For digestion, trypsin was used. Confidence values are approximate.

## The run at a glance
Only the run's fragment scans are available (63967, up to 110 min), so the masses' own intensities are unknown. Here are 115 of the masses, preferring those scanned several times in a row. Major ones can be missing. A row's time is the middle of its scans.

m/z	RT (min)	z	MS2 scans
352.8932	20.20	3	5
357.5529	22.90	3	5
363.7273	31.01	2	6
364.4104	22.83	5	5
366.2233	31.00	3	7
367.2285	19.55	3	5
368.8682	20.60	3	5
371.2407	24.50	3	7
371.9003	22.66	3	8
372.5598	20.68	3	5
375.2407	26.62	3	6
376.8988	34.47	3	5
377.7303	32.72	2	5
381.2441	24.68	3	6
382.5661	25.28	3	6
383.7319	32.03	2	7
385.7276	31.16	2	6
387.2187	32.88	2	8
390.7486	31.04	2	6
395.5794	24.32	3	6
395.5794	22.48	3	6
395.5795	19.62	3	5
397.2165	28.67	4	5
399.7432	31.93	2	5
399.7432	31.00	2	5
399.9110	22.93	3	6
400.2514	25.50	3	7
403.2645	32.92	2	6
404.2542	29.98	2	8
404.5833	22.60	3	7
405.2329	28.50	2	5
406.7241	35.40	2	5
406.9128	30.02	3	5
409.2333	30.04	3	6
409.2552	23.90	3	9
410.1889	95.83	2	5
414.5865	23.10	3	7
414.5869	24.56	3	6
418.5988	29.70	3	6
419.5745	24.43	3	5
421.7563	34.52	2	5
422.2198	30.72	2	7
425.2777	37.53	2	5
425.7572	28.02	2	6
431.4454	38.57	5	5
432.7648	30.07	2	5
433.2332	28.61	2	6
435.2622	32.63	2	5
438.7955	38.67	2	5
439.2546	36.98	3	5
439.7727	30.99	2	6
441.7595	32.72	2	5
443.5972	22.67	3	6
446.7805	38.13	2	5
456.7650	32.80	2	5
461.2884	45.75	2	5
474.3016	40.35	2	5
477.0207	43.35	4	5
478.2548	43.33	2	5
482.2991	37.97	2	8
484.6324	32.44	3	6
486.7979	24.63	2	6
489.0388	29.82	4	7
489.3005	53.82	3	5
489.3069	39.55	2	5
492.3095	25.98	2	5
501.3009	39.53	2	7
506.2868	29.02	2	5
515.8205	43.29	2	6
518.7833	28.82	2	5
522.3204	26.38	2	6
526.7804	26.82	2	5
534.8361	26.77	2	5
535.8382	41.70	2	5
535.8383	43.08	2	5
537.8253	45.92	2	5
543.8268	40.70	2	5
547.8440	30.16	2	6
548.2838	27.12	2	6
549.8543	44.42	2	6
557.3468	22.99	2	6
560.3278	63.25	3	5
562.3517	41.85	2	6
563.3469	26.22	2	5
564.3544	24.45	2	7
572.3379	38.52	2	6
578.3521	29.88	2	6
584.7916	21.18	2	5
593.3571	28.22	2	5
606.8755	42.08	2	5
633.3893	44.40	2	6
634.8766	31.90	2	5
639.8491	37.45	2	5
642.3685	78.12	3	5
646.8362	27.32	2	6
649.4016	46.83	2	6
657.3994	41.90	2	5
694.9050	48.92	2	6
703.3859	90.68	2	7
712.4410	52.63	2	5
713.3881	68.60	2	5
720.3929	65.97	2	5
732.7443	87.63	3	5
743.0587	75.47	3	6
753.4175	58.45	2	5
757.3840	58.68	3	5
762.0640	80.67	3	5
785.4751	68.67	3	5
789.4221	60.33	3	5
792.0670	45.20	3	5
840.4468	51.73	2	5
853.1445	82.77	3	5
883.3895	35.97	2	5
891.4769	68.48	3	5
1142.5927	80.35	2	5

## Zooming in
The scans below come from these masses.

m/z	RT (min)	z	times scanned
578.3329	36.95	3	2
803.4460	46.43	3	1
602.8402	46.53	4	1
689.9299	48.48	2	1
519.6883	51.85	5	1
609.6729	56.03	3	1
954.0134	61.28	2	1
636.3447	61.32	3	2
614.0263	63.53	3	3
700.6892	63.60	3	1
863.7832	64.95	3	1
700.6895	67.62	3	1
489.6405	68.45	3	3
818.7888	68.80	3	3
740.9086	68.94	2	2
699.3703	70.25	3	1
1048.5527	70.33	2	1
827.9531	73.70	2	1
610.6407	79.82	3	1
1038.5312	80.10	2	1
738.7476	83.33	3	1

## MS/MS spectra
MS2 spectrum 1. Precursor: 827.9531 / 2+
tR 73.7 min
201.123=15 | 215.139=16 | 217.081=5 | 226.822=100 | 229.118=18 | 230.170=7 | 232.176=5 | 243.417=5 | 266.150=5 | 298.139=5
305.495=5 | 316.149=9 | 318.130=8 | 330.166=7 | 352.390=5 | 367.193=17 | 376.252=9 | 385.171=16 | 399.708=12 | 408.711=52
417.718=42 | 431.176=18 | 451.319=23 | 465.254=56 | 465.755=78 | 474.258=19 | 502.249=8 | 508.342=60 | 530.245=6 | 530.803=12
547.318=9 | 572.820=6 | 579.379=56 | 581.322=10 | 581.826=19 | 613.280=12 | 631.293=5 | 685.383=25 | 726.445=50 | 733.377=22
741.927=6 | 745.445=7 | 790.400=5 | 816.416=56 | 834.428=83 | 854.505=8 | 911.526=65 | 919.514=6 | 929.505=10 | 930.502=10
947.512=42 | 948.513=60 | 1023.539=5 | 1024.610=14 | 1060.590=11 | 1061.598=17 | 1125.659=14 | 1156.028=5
Suggested sequence: DLSDVTLGQFAGK(tmtpro)
Match probability: 0.99
Matched peaks: 201.12 is a(2)+, 229.12 is b(2)+, 298.14 is b(3)-H2O+, 316.15 is b(3)+, 431.18 is b(4)+, 451.32 is y(1)+, 502.25 is a(5)+, 508.34 is y(2)+, 530.25 is b(5)+, 579.38 is y(3)+, 613.28 is b(6)-H2O+, 631.29 is b(6)+, 726.45 is y(4)+, 854.51 is y(5)+, 911.53 is y(6)+, 1024.61 is y(7)+, 1125.66 is y(8)+

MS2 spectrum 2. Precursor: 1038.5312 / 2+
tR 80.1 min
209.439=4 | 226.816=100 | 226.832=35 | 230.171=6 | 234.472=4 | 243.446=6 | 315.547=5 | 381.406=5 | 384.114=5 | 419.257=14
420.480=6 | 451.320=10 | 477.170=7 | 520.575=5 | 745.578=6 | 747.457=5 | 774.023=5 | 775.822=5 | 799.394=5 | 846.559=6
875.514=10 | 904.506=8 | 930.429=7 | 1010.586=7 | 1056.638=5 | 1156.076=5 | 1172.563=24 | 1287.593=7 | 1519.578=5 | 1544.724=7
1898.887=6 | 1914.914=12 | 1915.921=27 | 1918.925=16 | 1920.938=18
Suggested sequence: (tmtpro)-NLSAVDLEEFYSQTR
Match probability: 0.90
Matched peaks: 419.26 is b(1)+, 904.51 is b(6)+, 930.43 is y(7)+, 1172.56 is y(9)+, 1287.59 is y(10)+, 1544.72 is y(13)+

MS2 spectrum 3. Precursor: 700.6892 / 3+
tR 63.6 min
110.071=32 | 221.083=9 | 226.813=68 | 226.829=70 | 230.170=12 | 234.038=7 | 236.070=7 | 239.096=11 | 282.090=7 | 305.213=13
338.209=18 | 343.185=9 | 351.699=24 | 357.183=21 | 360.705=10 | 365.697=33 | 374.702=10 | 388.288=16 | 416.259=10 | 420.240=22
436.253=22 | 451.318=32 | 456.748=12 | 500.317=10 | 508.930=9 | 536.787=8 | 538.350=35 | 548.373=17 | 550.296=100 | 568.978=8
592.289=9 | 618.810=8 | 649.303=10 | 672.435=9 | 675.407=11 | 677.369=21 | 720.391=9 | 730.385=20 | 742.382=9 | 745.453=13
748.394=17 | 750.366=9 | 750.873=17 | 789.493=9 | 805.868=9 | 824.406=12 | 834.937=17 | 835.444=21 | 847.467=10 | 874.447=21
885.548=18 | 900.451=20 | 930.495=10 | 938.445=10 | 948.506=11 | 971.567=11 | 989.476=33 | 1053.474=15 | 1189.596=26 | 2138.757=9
Suggested sequence: (tmtpro)-MNPTVTVDNM(ox)NFIQR
Match probability: 0.99
Matched peaks: 305.21 is tag ion, 416.26 is y(3)+, 436.25 is b(1)+, 550.30 is b(2)+, 677.37 is y(5)+, 730.39 is b(4)-H2O+, 748.39 is b(4)+, 824.41 is y(6)+, 847.47 is b(5)+, 874.45 is y(7)-CH4SO+, 930.50 is b(6)-H2O+, 938.45 is y(7)+, 948.51 is b(6)+, 989.48 is y(8)-CH4SO+, 1053.47 is y(8)+, 1189.60 is y(10)-CH4SO+

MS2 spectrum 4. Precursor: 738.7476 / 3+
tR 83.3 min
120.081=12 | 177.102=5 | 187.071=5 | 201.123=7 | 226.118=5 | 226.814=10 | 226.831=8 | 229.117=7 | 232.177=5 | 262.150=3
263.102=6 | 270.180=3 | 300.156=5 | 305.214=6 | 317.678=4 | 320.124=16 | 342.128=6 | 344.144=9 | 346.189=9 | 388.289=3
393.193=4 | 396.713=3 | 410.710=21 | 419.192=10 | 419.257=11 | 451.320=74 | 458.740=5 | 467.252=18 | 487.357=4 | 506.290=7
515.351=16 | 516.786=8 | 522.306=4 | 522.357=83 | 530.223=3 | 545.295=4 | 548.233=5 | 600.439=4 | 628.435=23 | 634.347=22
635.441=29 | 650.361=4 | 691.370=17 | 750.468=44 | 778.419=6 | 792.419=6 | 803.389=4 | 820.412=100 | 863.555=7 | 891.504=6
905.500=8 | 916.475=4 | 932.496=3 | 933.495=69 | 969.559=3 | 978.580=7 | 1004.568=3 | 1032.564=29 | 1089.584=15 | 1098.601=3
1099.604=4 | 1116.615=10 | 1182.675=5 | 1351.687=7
Suggested sequence: (tmtpro)-NSQGELVGFDIDLAK(tmtpro)
Match probability: 0.99
Matched peaks: 120.08 is Imm-F, 187.07 is GE internal, 201.12 is DI-CO internal, 229.12 is DI internal, 263.10 is FD internal, 270.18 is LVG internal, 300.16 is GEL internal, 305.21 is tag ion, 320.12 is GFD internal, 344.14 is DID internal, 419.19 is VGFD internal, 419.26 is b(1)+, 451.32 is y(1)+, 506.29 is b(2)+, 522.36 is y(2)+, 634.35 is b(3)+, 635.44 is y(3)+, 691.37 is b(4)+, 750.47 is y(4)+, 792.42 is a(5)+, 803.39 is b(5)-NH3+, 820.41 is b(5)+, 863.56 is y(5)+, 905.50 is a(6)+, 916.48 is b(6)-NH3+, 933.50 is b(6)+, 978.58 is y(6)+, 1004.57 is a(7)+, 1032.56 is b(7)+, 1089.58 is b(8)+, 1182.68 is y(8)+, 1351.69 is b(10)+

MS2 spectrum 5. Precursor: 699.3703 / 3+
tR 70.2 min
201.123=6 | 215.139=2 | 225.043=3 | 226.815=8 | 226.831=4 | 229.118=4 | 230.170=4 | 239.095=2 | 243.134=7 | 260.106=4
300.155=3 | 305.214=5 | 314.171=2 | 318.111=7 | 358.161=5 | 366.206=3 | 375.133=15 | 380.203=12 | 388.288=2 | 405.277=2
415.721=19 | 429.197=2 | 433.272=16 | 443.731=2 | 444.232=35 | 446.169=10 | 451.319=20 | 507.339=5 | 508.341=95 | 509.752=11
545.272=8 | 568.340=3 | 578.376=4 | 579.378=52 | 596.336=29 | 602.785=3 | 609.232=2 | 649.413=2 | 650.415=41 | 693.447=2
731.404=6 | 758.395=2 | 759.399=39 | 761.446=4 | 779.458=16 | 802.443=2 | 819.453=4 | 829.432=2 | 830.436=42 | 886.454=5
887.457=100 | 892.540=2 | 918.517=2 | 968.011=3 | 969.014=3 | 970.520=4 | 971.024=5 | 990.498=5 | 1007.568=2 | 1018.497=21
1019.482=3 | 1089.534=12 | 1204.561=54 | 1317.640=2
Suggested sequence: (tmtpro)-QYYAGMADLEAAGK(tmtpro)
Match probability: 0.99
Matched peaks: 201.12 is DL-CO internal, 215.14 is LE-CO internal, 229.12 is DL internal, 243.13 is LE internal, 260.11 is AGM internal, 300.16 is ADL internal, 305.21 is tag ion, 314.17 is LEA internal, 318.11 is MAD internal, 358.16 is DLE internal, 375.13 is GMAD internal, 405.28 is a(1)+, 429.20 is ADLE internal, 433.27 is b(1)+, 451.32 is y(1)+, 508.34 is y(2)+, 568.34 is a(2)+, 579.38 is y(3)+, 596.34 is b(2)+, 650.42 is y(4)+, 731.40 is a(3)+, 759.40 is b(3)+, 761.45 is y(5)-H2O+, 779.46 is y(5)+, 802.44 is a(4)+, 830.44 is b(4)+, 887.46 is b(5)+, 892.54 is y(6)+, 990.50 is a(6)+, 1007.57 is y(7)+, 1018.50 is b(6)+, 1089.53 is b(7)+, 1204.56 is b(8)+, 1317.64 is b(9)+

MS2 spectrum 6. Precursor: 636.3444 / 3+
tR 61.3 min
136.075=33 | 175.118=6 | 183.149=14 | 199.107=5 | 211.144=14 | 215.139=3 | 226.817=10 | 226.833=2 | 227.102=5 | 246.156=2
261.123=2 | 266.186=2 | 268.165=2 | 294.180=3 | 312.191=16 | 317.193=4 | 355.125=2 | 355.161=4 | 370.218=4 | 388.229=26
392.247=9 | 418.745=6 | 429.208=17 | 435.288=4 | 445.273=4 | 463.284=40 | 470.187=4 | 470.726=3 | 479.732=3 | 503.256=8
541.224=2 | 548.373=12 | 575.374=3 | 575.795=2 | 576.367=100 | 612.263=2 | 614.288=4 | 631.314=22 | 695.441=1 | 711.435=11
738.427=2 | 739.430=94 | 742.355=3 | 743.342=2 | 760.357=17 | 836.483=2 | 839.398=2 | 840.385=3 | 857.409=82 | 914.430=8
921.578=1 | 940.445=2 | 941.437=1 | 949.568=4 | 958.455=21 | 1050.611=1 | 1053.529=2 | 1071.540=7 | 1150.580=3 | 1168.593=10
Suggested sequence: (tmtpro)-SAIYPLTPEQDAAAR
Match probability: 0.99
Matched peaks: 136.08 is Imm-Y, 175.12 is y(1)+, 183.15 is PL-CO internal, 199.11 is TP internal, 211.14 is PL internal, 215.14 is LT internal, 227.10 is PE internal, 246.16 is y(2)+, 261.12 is YP internal, 294.18 is PLT-H2O internal, 312.19 is PLT internal, 317.19 is y(3)+, 355.16 is PEQ internal, 370.22 is y(4)-H2O+, 388.23 is y(4)+, 392.25 is b(1)+, 429.21 is y(8)++, 435.29 is a(2)+, 445.27 is b(2)-H2O+, 463.28 is b(2)+, 470.19 is PEQD internal, 470.73 is y(9)-H2O++, 479.73 is y(9)++, 503.26 is y(5)+, 541.22 is PEQDA internal, 548.37 is a(3)+, 575.80 is y(11)-H2O++, 576.37 is b(3)+, 612.26 is PEQDAA internal, 614.29 is y(6)-NH3+, 631.31 is y(6)+, 711.44 is a(4)+, 739.43 is b(4)+, 760.36 is y(7)+, 836.48 is b(5)+, 839.40 is y(8)-H2O+, 840.39 is y(8)-NH3+, 857.41 is y(8)+, 940.45 is y(9)-H2O+, 941.44 is y(9)-NH3+, 949.57 is b(6)+, 958.46 is y(9)+, 1050.61 is b(7)+, 1053.53 is y(10)-H2O+, 1071.54 is y(10)+, 1150.58 is y(11)-H2O+, 1168.59 is y(11)+

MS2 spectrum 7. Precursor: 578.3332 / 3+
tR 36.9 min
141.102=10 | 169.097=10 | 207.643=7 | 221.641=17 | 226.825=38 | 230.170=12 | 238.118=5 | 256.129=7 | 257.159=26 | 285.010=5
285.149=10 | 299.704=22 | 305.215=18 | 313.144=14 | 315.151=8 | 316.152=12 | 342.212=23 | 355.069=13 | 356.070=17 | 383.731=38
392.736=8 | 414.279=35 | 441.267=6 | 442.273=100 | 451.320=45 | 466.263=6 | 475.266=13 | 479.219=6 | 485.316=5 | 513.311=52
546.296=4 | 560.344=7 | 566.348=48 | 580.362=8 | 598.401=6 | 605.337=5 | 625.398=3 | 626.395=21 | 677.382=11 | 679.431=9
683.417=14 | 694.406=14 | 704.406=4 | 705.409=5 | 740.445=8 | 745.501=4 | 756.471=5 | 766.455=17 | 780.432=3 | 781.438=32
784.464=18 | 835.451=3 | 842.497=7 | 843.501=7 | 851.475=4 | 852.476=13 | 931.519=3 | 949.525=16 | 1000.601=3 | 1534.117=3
Suggested sequence: (tmtpro)-HAIGTPASQDK(tmtpro)
Match probability: 0.99
Matched peaks: 141.10 is PA-CO internal, 169.10 is PA internal, 221.64 is b(1)++, 238.12 is GTP-H2O internal, 256.13 is GTP internal, 257.16 is b(2)++, 305.22 is tag ion, 342.21 is b(4)++, 383.73 is b(5)-H2O++, 392.74 is b(5)++, 414.28 is a(1)+, 441.27 is b(6)++, 442.27 is b(1)+, 451.32 is y(1)+, 466.26 is y(6)-H2O++, 475.27 is y(6)++, 485.32 is a(2)+, 513.31 is b(2)+, 566.35 is y(2)+, 598.40 is a(3)+, 626.40 is b(3)+, 677.38 is y(3)-NH3+, 683.42 is b(4)+, 694.41 is y(3)+, 756.47 is a(5)+, 766.46 is b(5)-H2O+, 781.44 is y(4)+, 784.46 is b(5)+, 835.45 is y(5)-NH3+, 852.48 is y(5)+, 931.52 is y(6)-H2O+, 949.53 is y(6)+

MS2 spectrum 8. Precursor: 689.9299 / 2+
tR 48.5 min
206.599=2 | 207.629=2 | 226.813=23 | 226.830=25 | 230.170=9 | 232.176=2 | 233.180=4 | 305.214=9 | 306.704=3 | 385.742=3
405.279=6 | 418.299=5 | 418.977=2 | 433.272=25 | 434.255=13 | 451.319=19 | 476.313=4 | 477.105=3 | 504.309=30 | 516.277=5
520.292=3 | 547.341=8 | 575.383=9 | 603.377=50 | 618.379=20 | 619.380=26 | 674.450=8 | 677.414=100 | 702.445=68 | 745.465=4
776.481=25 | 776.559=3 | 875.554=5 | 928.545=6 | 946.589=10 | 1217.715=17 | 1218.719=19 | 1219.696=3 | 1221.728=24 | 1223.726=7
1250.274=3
Suggested sequence: (tmtpro)-QAVVPEK(tmtpro)
Match probability: 0.98
Matched peaks: 305.21 is tag ion, 405.28 is a(1)+, 433.27 is b(1)+, 451.32 is y(1)+, 476.31 is a(2)+, 504.31 is b(2)+, 575.38 is a(3)+, 603.38 is b(3)+, 674.45 is a(4)+, 677.41 is y(3)+, 702.45 is b(4)+, 776.48 is y(4)+, 875.55 is y(5)+, 928.55 is b(6)+, 946.59 is y(6)+

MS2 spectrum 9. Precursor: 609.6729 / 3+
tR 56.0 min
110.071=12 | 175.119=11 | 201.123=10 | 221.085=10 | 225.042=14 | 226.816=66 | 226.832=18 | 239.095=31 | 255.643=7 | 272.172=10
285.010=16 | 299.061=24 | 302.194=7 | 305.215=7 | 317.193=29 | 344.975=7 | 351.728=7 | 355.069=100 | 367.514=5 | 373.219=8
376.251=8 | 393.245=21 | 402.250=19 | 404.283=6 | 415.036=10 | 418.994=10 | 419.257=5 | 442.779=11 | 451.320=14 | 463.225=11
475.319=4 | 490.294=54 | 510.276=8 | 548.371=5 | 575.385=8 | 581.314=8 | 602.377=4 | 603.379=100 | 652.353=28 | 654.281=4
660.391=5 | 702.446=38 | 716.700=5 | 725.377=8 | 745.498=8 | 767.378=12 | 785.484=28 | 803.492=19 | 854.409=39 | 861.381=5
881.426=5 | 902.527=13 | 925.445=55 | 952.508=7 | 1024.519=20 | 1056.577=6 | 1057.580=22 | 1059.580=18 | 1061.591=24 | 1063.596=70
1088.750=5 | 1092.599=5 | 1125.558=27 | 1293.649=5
Suggested sequence: (tmtpro)-GGAIVTVASDAAHTPR
Match probability: 0.99
Matched peaks: 110.07 is Imm-H, 175.12 is y(1)+, 201.12 is VT internal, 255.64 is y(4)++, 272.17 is y(2)+, 305.22 is tag ion, 373.22 is y(3)+, 419.26 is b(2)+, 463.23 is y(9)++, 490.29 is b(3)+, 510.28 is y(4)+, 575.39 is a(4)+, 581.31 is y(5)+, 603.38 is b(4)+, 652.35 is y(6)+, 702.45 is b(5)+, 767.38 is y(7)+, 785.48 is b(6)-H2O+, 803.49 is b(6)+, 854.41 is y(8)+, 925.45 is y(9)+, 1024.52 is y(10)+, 1125.56 is y(11)+

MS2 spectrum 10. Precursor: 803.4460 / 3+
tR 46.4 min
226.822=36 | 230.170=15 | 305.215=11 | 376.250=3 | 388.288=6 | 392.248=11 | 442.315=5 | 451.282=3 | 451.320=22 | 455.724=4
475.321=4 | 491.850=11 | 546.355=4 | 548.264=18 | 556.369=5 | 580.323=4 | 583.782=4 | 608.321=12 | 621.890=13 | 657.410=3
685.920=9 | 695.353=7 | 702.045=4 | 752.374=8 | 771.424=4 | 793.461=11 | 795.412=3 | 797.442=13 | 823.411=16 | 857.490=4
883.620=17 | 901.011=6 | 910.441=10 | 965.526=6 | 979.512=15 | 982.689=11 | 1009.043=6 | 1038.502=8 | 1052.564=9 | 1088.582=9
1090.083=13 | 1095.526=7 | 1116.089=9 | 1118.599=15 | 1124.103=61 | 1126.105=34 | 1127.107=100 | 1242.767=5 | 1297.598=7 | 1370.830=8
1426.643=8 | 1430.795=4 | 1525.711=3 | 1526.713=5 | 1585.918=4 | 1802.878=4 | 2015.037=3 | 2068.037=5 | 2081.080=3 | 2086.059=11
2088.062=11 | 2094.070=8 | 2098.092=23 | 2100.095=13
Suggested sequence: (tmtpro)-SSESGASQGAMEVK(tmtpro)K(tmtpro)
Match probability: 0.99
Matched peaks: 305.22 is tag ion, 392.25 is b(1)+, 442.32 is y(2)++, 451.28 is a(2)+, 451.32 is y(1)+, 491.85 is y(3)++, 556.37 is y(4)++, 580.32 is a(3)+, 608.32 is b(3)+, 621.89 is y(5)++, 657.41 is y(6)++, 685.92 is y(7)++, 695.35 is b(4)+, 752.37 is b(5)+, 793.46 is y(9)++, 795.41 is a(6)+, 797.44 is p-H2O+++, 823.41 is b(6)+, 857.49 is y(11)++, 883.62 is y(2)+, 901.01 is y(12)++, 910.44 is b(7)+, 965.53 is y(13)++, 979.51 is b(14)++, 982.69 is y(3)+, 1009.04 is y(14)++, 1038.50 is b(8)+, 1095.53 is b(9)+, 1242.77 is y(5)+, 1297.60 is b(11)+, 1370.83 is y(7)+, 1426.64 is b(12)+, 1525.71 is b(13)+, 1526.71 is b(13)+ 13C, 1585.92 is y(9)+

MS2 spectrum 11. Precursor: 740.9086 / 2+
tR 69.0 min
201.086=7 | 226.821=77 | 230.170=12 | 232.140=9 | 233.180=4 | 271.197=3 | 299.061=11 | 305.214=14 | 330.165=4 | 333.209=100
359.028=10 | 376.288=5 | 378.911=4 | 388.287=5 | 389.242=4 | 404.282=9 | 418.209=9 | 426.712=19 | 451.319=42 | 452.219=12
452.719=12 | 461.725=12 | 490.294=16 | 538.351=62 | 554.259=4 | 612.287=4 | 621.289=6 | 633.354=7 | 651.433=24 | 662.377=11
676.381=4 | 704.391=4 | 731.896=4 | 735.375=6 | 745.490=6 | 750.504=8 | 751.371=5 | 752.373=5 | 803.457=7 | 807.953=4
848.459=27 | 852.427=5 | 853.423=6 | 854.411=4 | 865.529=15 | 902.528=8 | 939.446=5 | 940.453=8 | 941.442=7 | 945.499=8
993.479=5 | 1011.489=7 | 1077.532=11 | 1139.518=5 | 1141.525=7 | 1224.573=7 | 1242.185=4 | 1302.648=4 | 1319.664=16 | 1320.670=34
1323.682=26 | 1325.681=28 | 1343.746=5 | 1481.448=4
Suggested sequence: (tmtpro)-VGGDLGVFAEGR
Match probability: 0.90
Matched peaks: 232.14 is y(2)+, 305.21 is tag ion, 376.29 is a(1)+, 404.28 is b(1)+, 633.35 is b(4)+, 731.90 is p-H2O++, 735.38 is y(7)+, 803.46 is b(6)+, 848.46 is y(8)+, 902.53 is b(7)+, 1077.53 is y(11)+
Probably co-isolated: (tmtpro)-GQM(ox)NTSAETIDVLSK(tmtpro)/3 at m/z 740.06, with 451.32 is y(1)+, 490.29 is b(2)+, 538.35 is y(2)+, 651.43 is y(3)+, 750.50 is y(4)+, 751.37 is b(4)+, 865.53 is y(5)+, 939.45 is b(6)+

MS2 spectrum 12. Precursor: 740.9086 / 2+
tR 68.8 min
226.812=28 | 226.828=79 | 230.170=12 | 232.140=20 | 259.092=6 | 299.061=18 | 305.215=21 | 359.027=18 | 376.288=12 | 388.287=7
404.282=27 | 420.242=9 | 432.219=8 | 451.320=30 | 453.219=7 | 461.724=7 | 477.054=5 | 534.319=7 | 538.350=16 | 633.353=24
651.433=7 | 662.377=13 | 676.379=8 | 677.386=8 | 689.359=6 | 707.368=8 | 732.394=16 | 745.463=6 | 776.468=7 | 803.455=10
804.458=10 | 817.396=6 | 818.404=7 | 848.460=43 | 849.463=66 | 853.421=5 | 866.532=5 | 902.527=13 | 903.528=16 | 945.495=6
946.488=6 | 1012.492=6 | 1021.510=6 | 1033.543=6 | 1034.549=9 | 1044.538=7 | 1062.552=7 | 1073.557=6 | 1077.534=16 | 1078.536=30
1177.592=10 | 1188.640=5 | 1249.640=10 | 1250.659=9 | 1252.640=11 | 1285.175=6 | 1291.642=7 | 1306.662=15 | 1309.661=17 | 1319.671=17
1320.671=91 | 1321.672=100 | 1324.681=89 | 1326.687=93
The same precursor as scan 11 and at about the same time. Recurring here: that scan's b(1)+, b(4)+, b(6)+, b(7)+, y(2)+, y(8)+ and y(11)+.
Suggested sequence: (tmtpro)-VGGDLGVFAEGR
Match probability: 0.99
Matched peaks: 232.14 is y(2)+, 305.22 is tag ion, 376.29 is a(1)+, 404.28 is b(1)+, 432.22 is y(4)+, 633.35 is b(4)+, 732.39 is p-NH3++, 803.46 is b(6)+, 804.46 is b(6)+ 13C, 848.46 is y(8)+, 902.53 is b(7)+, 1077.53 is y(11)+

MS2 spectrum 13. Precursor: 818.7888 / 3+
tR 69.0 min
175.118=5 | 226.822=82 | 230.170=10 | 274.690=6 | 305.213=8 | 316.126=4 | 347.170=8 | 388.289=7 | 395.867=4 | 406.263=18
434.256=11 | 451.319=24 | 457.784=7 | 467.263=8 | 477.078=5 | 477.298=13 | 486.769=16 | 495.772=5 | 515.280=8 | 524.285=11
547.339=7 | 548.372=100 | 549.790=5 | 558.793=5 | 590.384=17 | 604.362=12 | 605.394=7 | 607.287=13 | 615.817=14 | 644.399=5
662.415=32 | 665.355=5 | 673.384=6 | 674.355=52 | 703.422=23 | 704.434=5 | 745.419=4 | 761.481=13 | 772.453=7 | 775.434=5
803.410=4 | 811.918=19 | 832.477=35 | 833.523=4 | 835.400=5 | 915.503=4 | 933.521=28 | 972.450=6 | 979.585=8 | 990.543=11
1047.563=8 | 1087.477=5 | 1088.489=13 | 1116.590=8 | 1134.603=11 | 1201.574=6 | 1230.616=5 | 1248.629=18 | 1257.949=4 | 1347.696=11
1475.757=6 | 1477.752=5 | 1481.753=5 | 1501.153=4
Suggested sequence: (tmtpro)-EIGVETGGSNVQFAVNPK(tmtpro)
Match probability: 0.99
Matched peaks: 274.69 is y(2)++, 305.21 is tag ion, 316.13 is GGSN internal, 347.17 is QFA internal, 406.26 is a(1)+, 434.26 is b(1)+, 451.32 is y(1)+, 547.34 is b(2)+, 548.37 is y(2)+, 604.36 is b(3)+, 644.40 is y(3)-H2O+, 662.42 is y(3)+, 703.42 is b(4)+, 761.48 is y(4)+, 832.48 is b(5)+, 915.50 is b(6)-H2O+, 933.52 is b(6)+, 979.59 is y(6)+, 990.54 is b(7)+, 1047.56 is b(8)+, 1116.59 is b(9)-H2O+, 1134.60 is b(9)+, 1230.62 is b(10)-H2O+, 1248.63 is b(10)+, 1347.70 is b(11)+, 1475.76 is b(12)+

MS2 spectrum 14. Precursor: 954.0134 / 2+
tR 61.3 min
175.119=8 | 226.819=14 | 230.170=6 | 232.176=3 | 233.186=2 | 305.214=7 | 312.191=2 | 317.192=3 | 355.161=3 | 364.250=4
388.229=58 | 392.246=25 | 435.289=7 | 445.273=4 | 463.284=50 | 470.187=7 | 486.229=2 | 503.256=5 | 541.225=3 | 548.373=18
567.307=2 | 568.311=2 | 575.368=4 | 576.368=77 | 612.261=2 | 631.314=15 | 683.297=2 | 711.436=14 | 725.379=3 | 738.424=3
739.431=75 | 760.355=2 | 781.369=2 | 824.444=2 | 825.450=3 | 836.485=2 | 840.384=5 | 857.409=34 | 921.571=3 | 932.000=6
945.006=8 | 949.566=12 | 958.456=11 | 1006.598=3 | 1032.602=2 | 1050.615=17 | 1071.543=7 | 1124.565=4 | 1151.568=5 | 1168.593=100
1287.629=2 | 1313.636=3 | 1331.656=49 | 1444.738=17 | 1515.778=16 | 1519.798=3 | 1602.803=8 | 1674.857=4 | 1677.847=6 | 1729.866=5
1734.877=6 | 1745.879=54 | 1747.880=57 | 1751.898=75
Same neutral mass as scan 6, in a different charge state and at about the same time. The peaks in common include that scan's y(4)+, y(5)+, y(6)+, y(7)+, y(8)+, y(9)+, y(10)+ and y(11)+.
Suggested sequence: (tmtpro)-SAIYPLTPEQDAAAR
Match probability: 0.99
Matched peaks: 175.12 is y(1)+, 305.21 is tag ion, 312.19 is PLT internal, 317.19 is y(3)+, 355.16 is PEQ internal, 364.25 is a(1)+, 388.23 is y(4)+, 392.25 is b(1)+, 435.29 is a(2)+, 445.27 is b(2)-H2O+, 463.28 is b(2)+, 470.19 is PEQD internal, 486.23 is y(5)-NH3+, 503.26 is y(5)+, 541.23 is PEQDA internal, 548.37 is a(3)+, 576.37 is b(3)+, 612.26 is PEQDAA internal, 631.31 is y(6)+, 711.44 is a(4)+, 739.43 is b(4)+, 760.36 is y(7)+, 836.49 is b(5)+, 840.38 is y(8)-NH3+, 857.41 is y(8)+, 921.57 is a(6)+, 945.01 is p-H2O++, 949.57 is b(6)+, 958.46 is y(9)+, 1032.60 is b(7)-H2O+, 1050.62 is b(7)+, 1071.54 is y(10)+, 1151.57 is y(11)-NH3+, 1168.59 is y(11)+, 1313.64 is y(12)-H2O+, 1331.66 is y(12)+, 1444.74 is y(13)+, 1515.78 is y(14)+, 1519.80 is b(11)+

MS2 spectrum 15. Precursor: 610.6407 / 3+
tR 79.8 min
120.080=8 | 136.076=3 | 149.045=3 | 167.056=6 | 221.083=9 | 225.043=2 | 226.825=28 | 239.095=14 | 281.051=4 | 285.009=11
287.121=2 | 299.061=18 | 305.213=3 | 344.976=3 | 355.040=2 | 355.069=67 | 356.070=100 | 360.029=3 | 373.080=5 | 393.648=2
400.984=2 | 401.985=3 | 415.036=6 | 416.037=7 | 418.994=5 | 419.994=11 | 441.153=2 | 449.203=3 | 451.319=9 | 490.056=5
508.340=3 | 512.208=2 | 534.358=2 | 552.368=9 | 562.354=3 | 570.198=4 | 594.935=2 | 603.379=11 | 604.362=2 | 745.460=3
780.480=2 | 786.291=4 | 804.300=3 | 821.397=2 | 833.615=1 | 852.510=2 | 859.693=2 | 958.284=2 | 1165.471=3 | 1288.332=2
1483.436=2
Suggested sequence: HDGMEFSFVDLTK(tmtpro)
Match probability: 0.90
Matched peaks: 120.08 is Imm-F, 221.08 is b(4)++, 305.21 is tag ion, 393.65 is b(7)-H2O++, 441.15 is b(4)+, 451.32 is y(1)+, 534.36 is y(2)-H2O+, 552.37 is y(2)+, 570.20 is b(5)+, 780.48 is y(4)+, 786.29 is b(7)-H2O+, 804.30 is b(7)+, 1165.47 is b(10)+

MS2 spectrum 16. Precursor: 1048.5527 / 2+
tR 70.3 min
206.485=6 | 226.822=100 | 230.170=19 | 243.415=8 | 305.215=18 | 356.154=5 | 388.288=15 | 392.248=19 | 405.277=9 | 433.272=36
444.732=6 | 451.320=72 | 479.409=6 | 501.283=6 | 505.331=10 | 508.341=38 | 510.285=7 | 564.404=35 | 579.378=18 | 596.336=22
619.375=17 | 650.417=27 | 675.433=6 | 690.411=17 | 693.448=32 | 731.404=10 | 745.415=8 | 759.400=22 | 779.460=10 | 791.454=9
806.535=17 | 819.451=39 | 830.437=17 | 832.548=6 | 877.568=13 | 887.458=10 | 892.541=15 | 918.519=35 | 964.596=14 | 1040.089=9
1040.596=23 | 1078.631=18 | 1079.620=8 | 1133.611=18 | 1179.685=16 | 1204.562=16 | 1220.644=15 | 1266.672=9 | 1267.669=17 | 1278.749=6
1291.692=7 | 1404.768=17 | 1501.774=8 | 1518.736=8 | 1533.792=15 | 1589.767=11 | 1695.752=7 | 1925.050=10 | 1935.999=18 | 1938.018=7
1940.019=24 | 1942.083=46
Same neutral mass as scan 5, at another charge and at about the same time. The peaks in common include scan 5's b(5)+, b(8)+, y(1)+, y(2)+, y(3)+, y(4)+, y(5)+ and y(6)+.
Suggested sequence: (tmtpro)-QYYAGMADLEAAGK(tmtpro)
Match probability: 0.99
Matched peaks: 305.22 is tag ion, 405.28 is a(1)+, 433.27 is b(1)+, 451.32 is y(1)+, 508.34 is y(2)+, 579.38 is y(3)+, 596.34 is b(2)+, 650.42 is y(4)+, 731.40 is a(3)+, 759.40 is b(3)+, 779.46 is y(5)+, 830.44 is b(4)+, 887.46 is b(5)+, 892.54 is y(6)+, 1204.56 is b(8)+, 1266.67 is y(10)+
Probably co-isolated: (tmtpro)-SINAEVTNSAIELK(tmtpro)/2 at m/z 1049.10, with 505.33 is b(2)+, 564.40 is y(2)+, 619.38 is b(3)+, 690.41 is b(4)+, 693.45 is y(3)+, 806.54 is y(4)+, 819.45 is b(5)+, 877.57 is y(5)+, 918.52 is b(6)+, 964.60 is y(6)+, 1133.61 is b(8)+, 1179.69 is y(8)+, 1220.64 is b(9)+, 1404.77 is b(11)+

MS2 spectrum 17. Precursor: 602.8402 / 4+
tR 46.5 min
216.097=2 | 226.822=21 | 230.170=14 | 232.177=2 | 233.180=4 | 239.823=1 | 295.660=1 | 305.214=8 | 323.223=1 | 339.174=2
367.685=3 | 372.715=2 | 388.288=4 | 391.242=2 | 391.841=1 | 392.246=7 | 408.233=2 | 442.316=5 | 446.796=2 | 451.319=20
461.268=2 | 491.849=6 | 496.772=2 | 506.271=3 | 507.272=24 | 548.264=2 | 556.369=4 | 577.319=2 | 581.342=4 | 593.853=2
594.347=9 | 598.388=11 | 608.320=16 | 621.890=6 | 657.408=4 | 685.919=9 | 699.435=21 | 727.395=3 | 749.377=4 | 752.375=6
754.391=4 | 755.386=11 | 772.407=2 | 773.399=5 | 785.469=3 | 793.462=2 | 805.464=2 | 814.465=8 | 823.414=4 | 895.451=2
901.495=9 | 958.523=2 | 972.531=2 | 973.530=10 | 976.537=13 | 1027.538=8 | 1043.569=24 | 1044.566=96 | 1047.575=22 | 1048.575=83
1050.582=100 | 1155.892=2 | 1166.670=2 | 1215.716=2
Same neutral mass as scan 10, in a different charge state and at about the same time. The peaks in common include scan 10's y(1)+, y(2)++, y(3)++, y(4)++, y(5)++, y(6)++, y(7)++ and y(9)++.
Suggested sequence: (tmtpro)-SSESGASQGAMEVK(tmtpro)K(tmtpro)
Match probability: 0.90
Matched peaks: 305.21 is tag ion, 392.25 is b(1)+, 442.32 is y(2)++, 451.32 is y(1)+, 461.27 is b(2)-H2O+, 491.85 is y(3)++, 556.37 is y(4)++, 608.32 is b(3)+, 621.89 is y(5)++, 657.41 is y(6)++, 685.92 is y(7)++, 752.38 is b(5)+, 793.46 is y(9)++, 823.41 is b(6)+

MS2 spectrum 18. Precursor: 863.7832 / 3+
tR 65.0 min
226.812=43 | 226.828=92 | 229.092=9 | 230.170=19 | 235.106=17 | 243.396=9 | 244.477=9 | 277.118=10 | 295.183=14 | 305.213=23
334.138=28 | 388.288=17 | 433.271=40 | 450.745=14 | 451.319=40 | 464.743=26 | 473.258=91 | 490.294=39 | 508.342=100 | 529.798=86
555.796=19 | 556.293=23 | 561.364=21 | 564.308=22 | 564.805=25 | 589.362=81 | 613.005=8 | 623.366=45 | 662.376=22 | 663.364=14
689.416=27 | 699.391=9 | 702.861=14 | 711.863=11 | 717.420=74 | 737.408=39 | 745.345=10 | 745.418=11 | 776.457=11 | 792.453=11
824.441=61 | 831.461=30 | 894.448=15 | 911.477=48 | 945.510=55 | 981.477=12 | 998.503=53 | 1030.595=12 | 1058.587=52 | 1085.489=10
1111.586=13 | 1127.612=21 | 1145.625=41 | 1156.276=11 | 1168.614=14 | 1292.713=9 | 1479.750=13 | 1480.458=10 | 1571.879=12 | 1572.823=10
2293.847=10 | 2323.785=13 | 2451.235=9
Suggested sequence: (tmtpro)-QGVQNNLSFEGLSSSNDGK(tmtpro)
Match probability: 0.99
Matched peaks: 229.09 is NN internal, 235.11 is SF internal, 277.12 is FE internal, 305.21 is tag ion, 334.14 is FEG internal, 433.27 is b(1)+, 451.32 is y(1)+, 490.29 is b(2)+, 508.34 is y(2)+, 556.29 is y(8)++, 561.36 is a(3)+, 589.36 is b(3)+, 623.37 is y(3)+, 717.42 is b(4)+, 737.41 is y(4)+, 824.44 is y(5)+, 831.46 is b(5)+, 894.45 is y(6)-NH3+, 911.48 is y(6)+, 945.51 is b(6)+, 981.48 is y(7)-NH3+, 998.50 is y(7)+, 1030.60 is a(7)+, 1058.59 is b(7)+, 1111.59 is y(8)+, 1127.61 is b(8)-H2O+, 1145.63 is b(8)+, 1168.61 is y(9)+

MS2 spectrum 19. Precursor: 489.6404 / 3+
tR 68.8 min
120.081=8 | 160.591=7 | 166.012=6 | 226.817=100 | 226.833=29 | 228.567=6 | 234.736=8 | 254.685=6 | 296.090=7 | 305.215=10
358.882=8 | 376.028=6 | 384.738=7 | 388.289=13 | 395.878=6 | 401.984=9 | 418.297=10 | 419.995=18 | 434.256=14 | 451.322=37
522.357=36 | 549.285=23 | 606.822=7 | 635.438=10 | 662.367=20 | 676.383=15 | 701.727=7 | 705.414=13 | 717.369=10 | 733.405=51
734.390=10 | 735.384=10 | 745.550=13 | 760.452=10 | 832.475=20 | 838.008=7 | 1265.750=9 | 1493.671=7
Suggested sequence: (tmtpro)-EDLAVLAK(tmtpro)
Match probability: 0.99
Matched peaks: 305.22 is tag ion, 434.26 is b(1)+, 451.32 is y(1)+, 522.36 is y(2)+, 549.29 is b(2)+, 635.44 is y(3)+, 662.37 is b(3)+, 705.41 is a(4)+, 733.41 is b(4)+, 832.48 is b(5)+

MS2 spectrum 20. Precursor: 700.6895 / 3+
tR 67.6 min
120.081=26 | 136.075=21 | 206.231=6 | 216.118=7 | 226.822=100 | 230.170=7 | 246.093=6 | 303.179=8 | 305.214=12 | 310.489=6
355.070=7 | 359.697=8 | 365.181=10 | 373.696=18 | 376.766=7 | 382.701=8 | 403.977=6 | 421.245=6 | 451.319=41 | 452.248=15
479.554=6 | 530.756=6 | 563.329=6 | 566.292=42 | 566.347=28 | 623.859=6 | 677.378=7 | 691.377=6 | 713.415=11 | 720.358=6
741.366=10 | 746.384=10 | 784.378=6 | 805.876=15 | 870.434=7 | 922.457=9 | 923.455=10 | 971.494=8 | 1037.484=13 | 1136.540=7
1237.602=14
Suggested sequence: (tmtpro)-M(ox)NPTVTVDNMNFIQR
Match probability: 0.99
Matched peaks: 120.08 is Imm-F, 303.18 is y(2)+, 305.21 is tag ion, 452.25 is b(1)+, 563.33 is y(4)+, 566.29 is b(2)+, 677.38 is y(5)+, 746.38 is b(4)-H2O+, 922.46 is y(7)+, 923.46 is y(7)+ 13C, 1037.48 is y(8)+, 1136.54 is y(9)+, 1237.60 is y(10)+

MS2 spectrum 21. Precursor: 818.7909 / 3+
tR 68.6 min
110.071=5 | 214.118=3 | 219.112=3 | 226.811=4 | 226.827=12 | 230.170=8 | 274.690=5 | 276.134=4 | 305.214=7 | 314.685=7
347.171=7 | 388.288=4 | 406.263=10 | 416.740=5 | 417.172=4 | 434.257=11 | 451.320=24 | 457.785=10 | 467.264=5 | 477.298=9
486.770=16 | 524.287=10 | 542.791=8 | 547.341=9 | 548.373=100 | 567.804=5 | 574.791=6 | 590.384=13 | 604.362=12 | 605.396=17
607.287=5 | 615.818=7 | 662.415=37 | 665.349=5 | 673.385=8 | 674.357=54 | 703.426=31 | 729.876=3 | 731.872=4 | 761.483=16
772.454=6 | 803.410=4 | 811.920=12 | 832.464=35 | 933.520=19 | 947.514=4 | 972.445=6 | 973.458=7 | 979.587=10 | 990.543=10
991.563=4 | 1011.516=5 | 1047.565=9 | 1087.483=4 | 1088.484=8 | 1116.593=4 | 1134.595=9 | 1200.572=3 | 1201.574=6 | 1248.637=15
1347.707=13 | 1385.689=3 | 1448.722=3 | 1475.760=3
Same precursor as scan 13 and at about the same time. The peaks in common include that scan's b(11)+, b(12)+, y(1)+, y(2)+, y(2)++, y(3)+, y(4)+ and y(6)+.
Suggested sequence: (tmtpro)-EIGVETGGSNVQFAVNPK(tmtpro)
Match probability: 0.99
Matched peaks: 214.12 is NV internal, 219.11 is FA internal, 274.69 is y(2)++, 276.13 is QF internal, 305.21 is tag ion, 347.17 is QFA internal, 406.26 is a(1)+, 434.26 is b(1)+, 451.32 is y(1)+, 547.34 is b(2)+, 548.37 is y(2)+, 604.36 is b(3)+, 662.42 is y(3)+, 703.43 is b(4)+, 761.48 is y(4)+, 933.52 is b(6)+, 979.59 is y(6)+, 990.54 is b(7)+, 1047.57 is b(8)+, 1116.59 is b(9)-H2O+, 1134.60 is b(9)+, 1248.64 is b(10)+, 1347.71 is b(11)+, 1475.76 is b(12)+

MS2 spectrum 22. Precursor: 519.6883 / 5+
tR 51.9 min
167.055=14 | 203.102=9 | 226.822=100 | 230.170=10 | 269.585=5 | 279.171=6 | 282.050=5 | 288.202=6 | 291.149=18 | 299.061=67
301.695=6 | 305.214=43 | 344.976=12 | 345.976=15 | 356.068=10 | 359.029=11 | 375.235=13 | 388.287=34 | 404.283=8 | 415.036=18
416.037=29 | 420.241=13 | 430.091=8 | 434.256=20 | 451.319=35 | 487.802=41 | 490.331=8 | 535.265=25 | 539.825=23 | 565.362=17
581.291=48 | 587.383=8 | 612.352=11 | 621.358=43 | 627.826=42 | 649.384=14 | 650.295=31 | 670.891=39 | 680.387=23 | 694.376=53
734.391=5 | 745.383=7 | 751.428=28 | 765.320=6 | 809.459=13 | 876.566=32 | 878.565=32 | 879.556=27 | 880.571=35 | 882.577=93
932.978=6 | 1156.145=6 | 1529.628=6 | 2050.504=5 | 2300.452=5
Suggested sequence: (tmtpro)-DDDDGK(tmtpro)VYLRPHTVLSR
Match probability: 0.98
Matched peaks: 279.17 is y(5)-H2O++, 305.21 is tag ion, 375.24 is y(3)+, 420.24 is b(1)+, 535.27 is b(2)+, 539.83 is y(9)++, 612.35 is y(10)-H2O++, 621.36 is y(10)++, 627.83 is b(6)++, 650.30 is b(3)+, 670.89 is y(11)++, 765.32 is b(4)+, 809.46 is y(7)+

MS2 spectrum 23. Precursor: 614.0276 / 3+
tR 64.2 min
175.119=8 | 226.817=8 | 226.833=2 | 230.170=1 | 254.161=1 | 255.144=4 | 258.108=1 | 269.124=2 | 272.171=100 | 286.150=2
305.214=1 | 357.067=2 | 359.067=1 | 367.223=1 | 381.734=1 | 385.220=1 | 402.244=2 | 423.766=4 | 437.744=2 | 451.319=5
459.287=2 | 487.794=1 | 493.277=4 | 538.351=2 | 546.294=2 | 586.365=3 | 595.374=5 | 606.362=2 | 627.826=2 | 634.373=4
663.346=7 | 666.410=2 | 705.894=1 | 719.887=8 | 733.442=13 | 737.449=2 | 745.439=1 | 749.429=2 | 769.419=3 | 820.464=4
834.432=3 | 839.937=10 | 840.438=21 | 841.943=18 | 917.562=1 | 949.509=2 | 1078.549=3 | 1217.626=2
Suggested sequence: (tmtpro)-TDLVIAGEAAGSK(tmtpro)
Match probability: 0.90
Matched peaks: 305.21 is tag ion, 451.32 is y(1)+, 538.35 is y(2)+, 595.37 is y(3)+, 634.37 is b(3)+, 666.41 is y(4)+, 733.44 is b(4)+, 737.45 is y(5)+, 917.56 is b(6)+
Probably co-isolated: (tmtpro)-GMIREEAYALVQR/3 at m/z 614.01, with 175.12 is y(1)+, 402.24 is y(3)+, 493.28 is b(2)+, 586.37 is y(5)+, 606.36 is b(3)+, 749.43 is y(6)+, 820.46 is y(7)+, 949.51 is y(8)+, 1078.55 is y(9)+

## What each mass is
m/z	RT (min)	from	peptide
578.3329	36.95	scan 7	(tmtpro)-HAIGTPASQDK(tmtpro)
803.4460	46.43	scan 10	(tmtpro)-SSESGASQGAMEVK(tmtpro)K(tmtpro)
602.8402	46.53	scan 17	(tmtpro)-SSESGASQGAMEVK(tmtpro)K(tmtpro)
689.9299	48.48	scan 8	(tmtpro)-QAVVPEK(tmtpro)
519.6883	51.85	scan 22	(tmtpro)-DDDDGK(tmtpro)VYLRPHTVLSR
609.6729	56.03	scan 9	(tmtpro)-GGAIVTVASDAAHTPR
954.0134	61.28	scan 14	(tmtpro)-SAIYPLTPEQDAAAR
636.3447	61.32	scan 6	(tmtpro)-SAIYPLTPEQDAAAR
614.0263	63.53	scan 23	(tmtpro)-TDLVIAGEAAGSK(tmtpro)
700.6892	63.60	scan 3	(tmtpro)-MNPTVTVDNM(ox)NFIQR
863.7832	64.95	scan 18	(tmtpro)-QGVQNNLSFEGLSSSNDGK(tmtpro)
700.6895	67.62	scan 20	(tmtpro)-M(ox)NPTVTVDNMNFIQR
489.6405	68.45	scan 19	(tmtpro)-EDLAVLAK(tmtpro)
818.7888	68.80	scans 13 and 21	(tmtpro)-EIGVETGGSNVQFAVNPK(tmtpro)
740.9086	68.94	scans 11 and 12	(tmtpro)-VGGDLGVFAEGR
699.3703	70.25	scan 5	(tmtpro)-QYYAGMADLEAAGK(tmtpro)
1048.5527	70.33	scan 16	(tmtpro)-QYYAGMADLEAAGK(tmtpro)
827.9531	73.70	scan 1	DLSDVTLGQFAGK(tmtpro)
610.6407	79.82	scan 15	HDGMEFSFVDLTK(tmtpro)
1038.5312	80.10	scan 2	(tmtpro)-NLSAVDLEEFYSQTR
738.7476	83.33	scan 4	(tmtpro)-NSQGELVGFDIDLAK(tmtpro)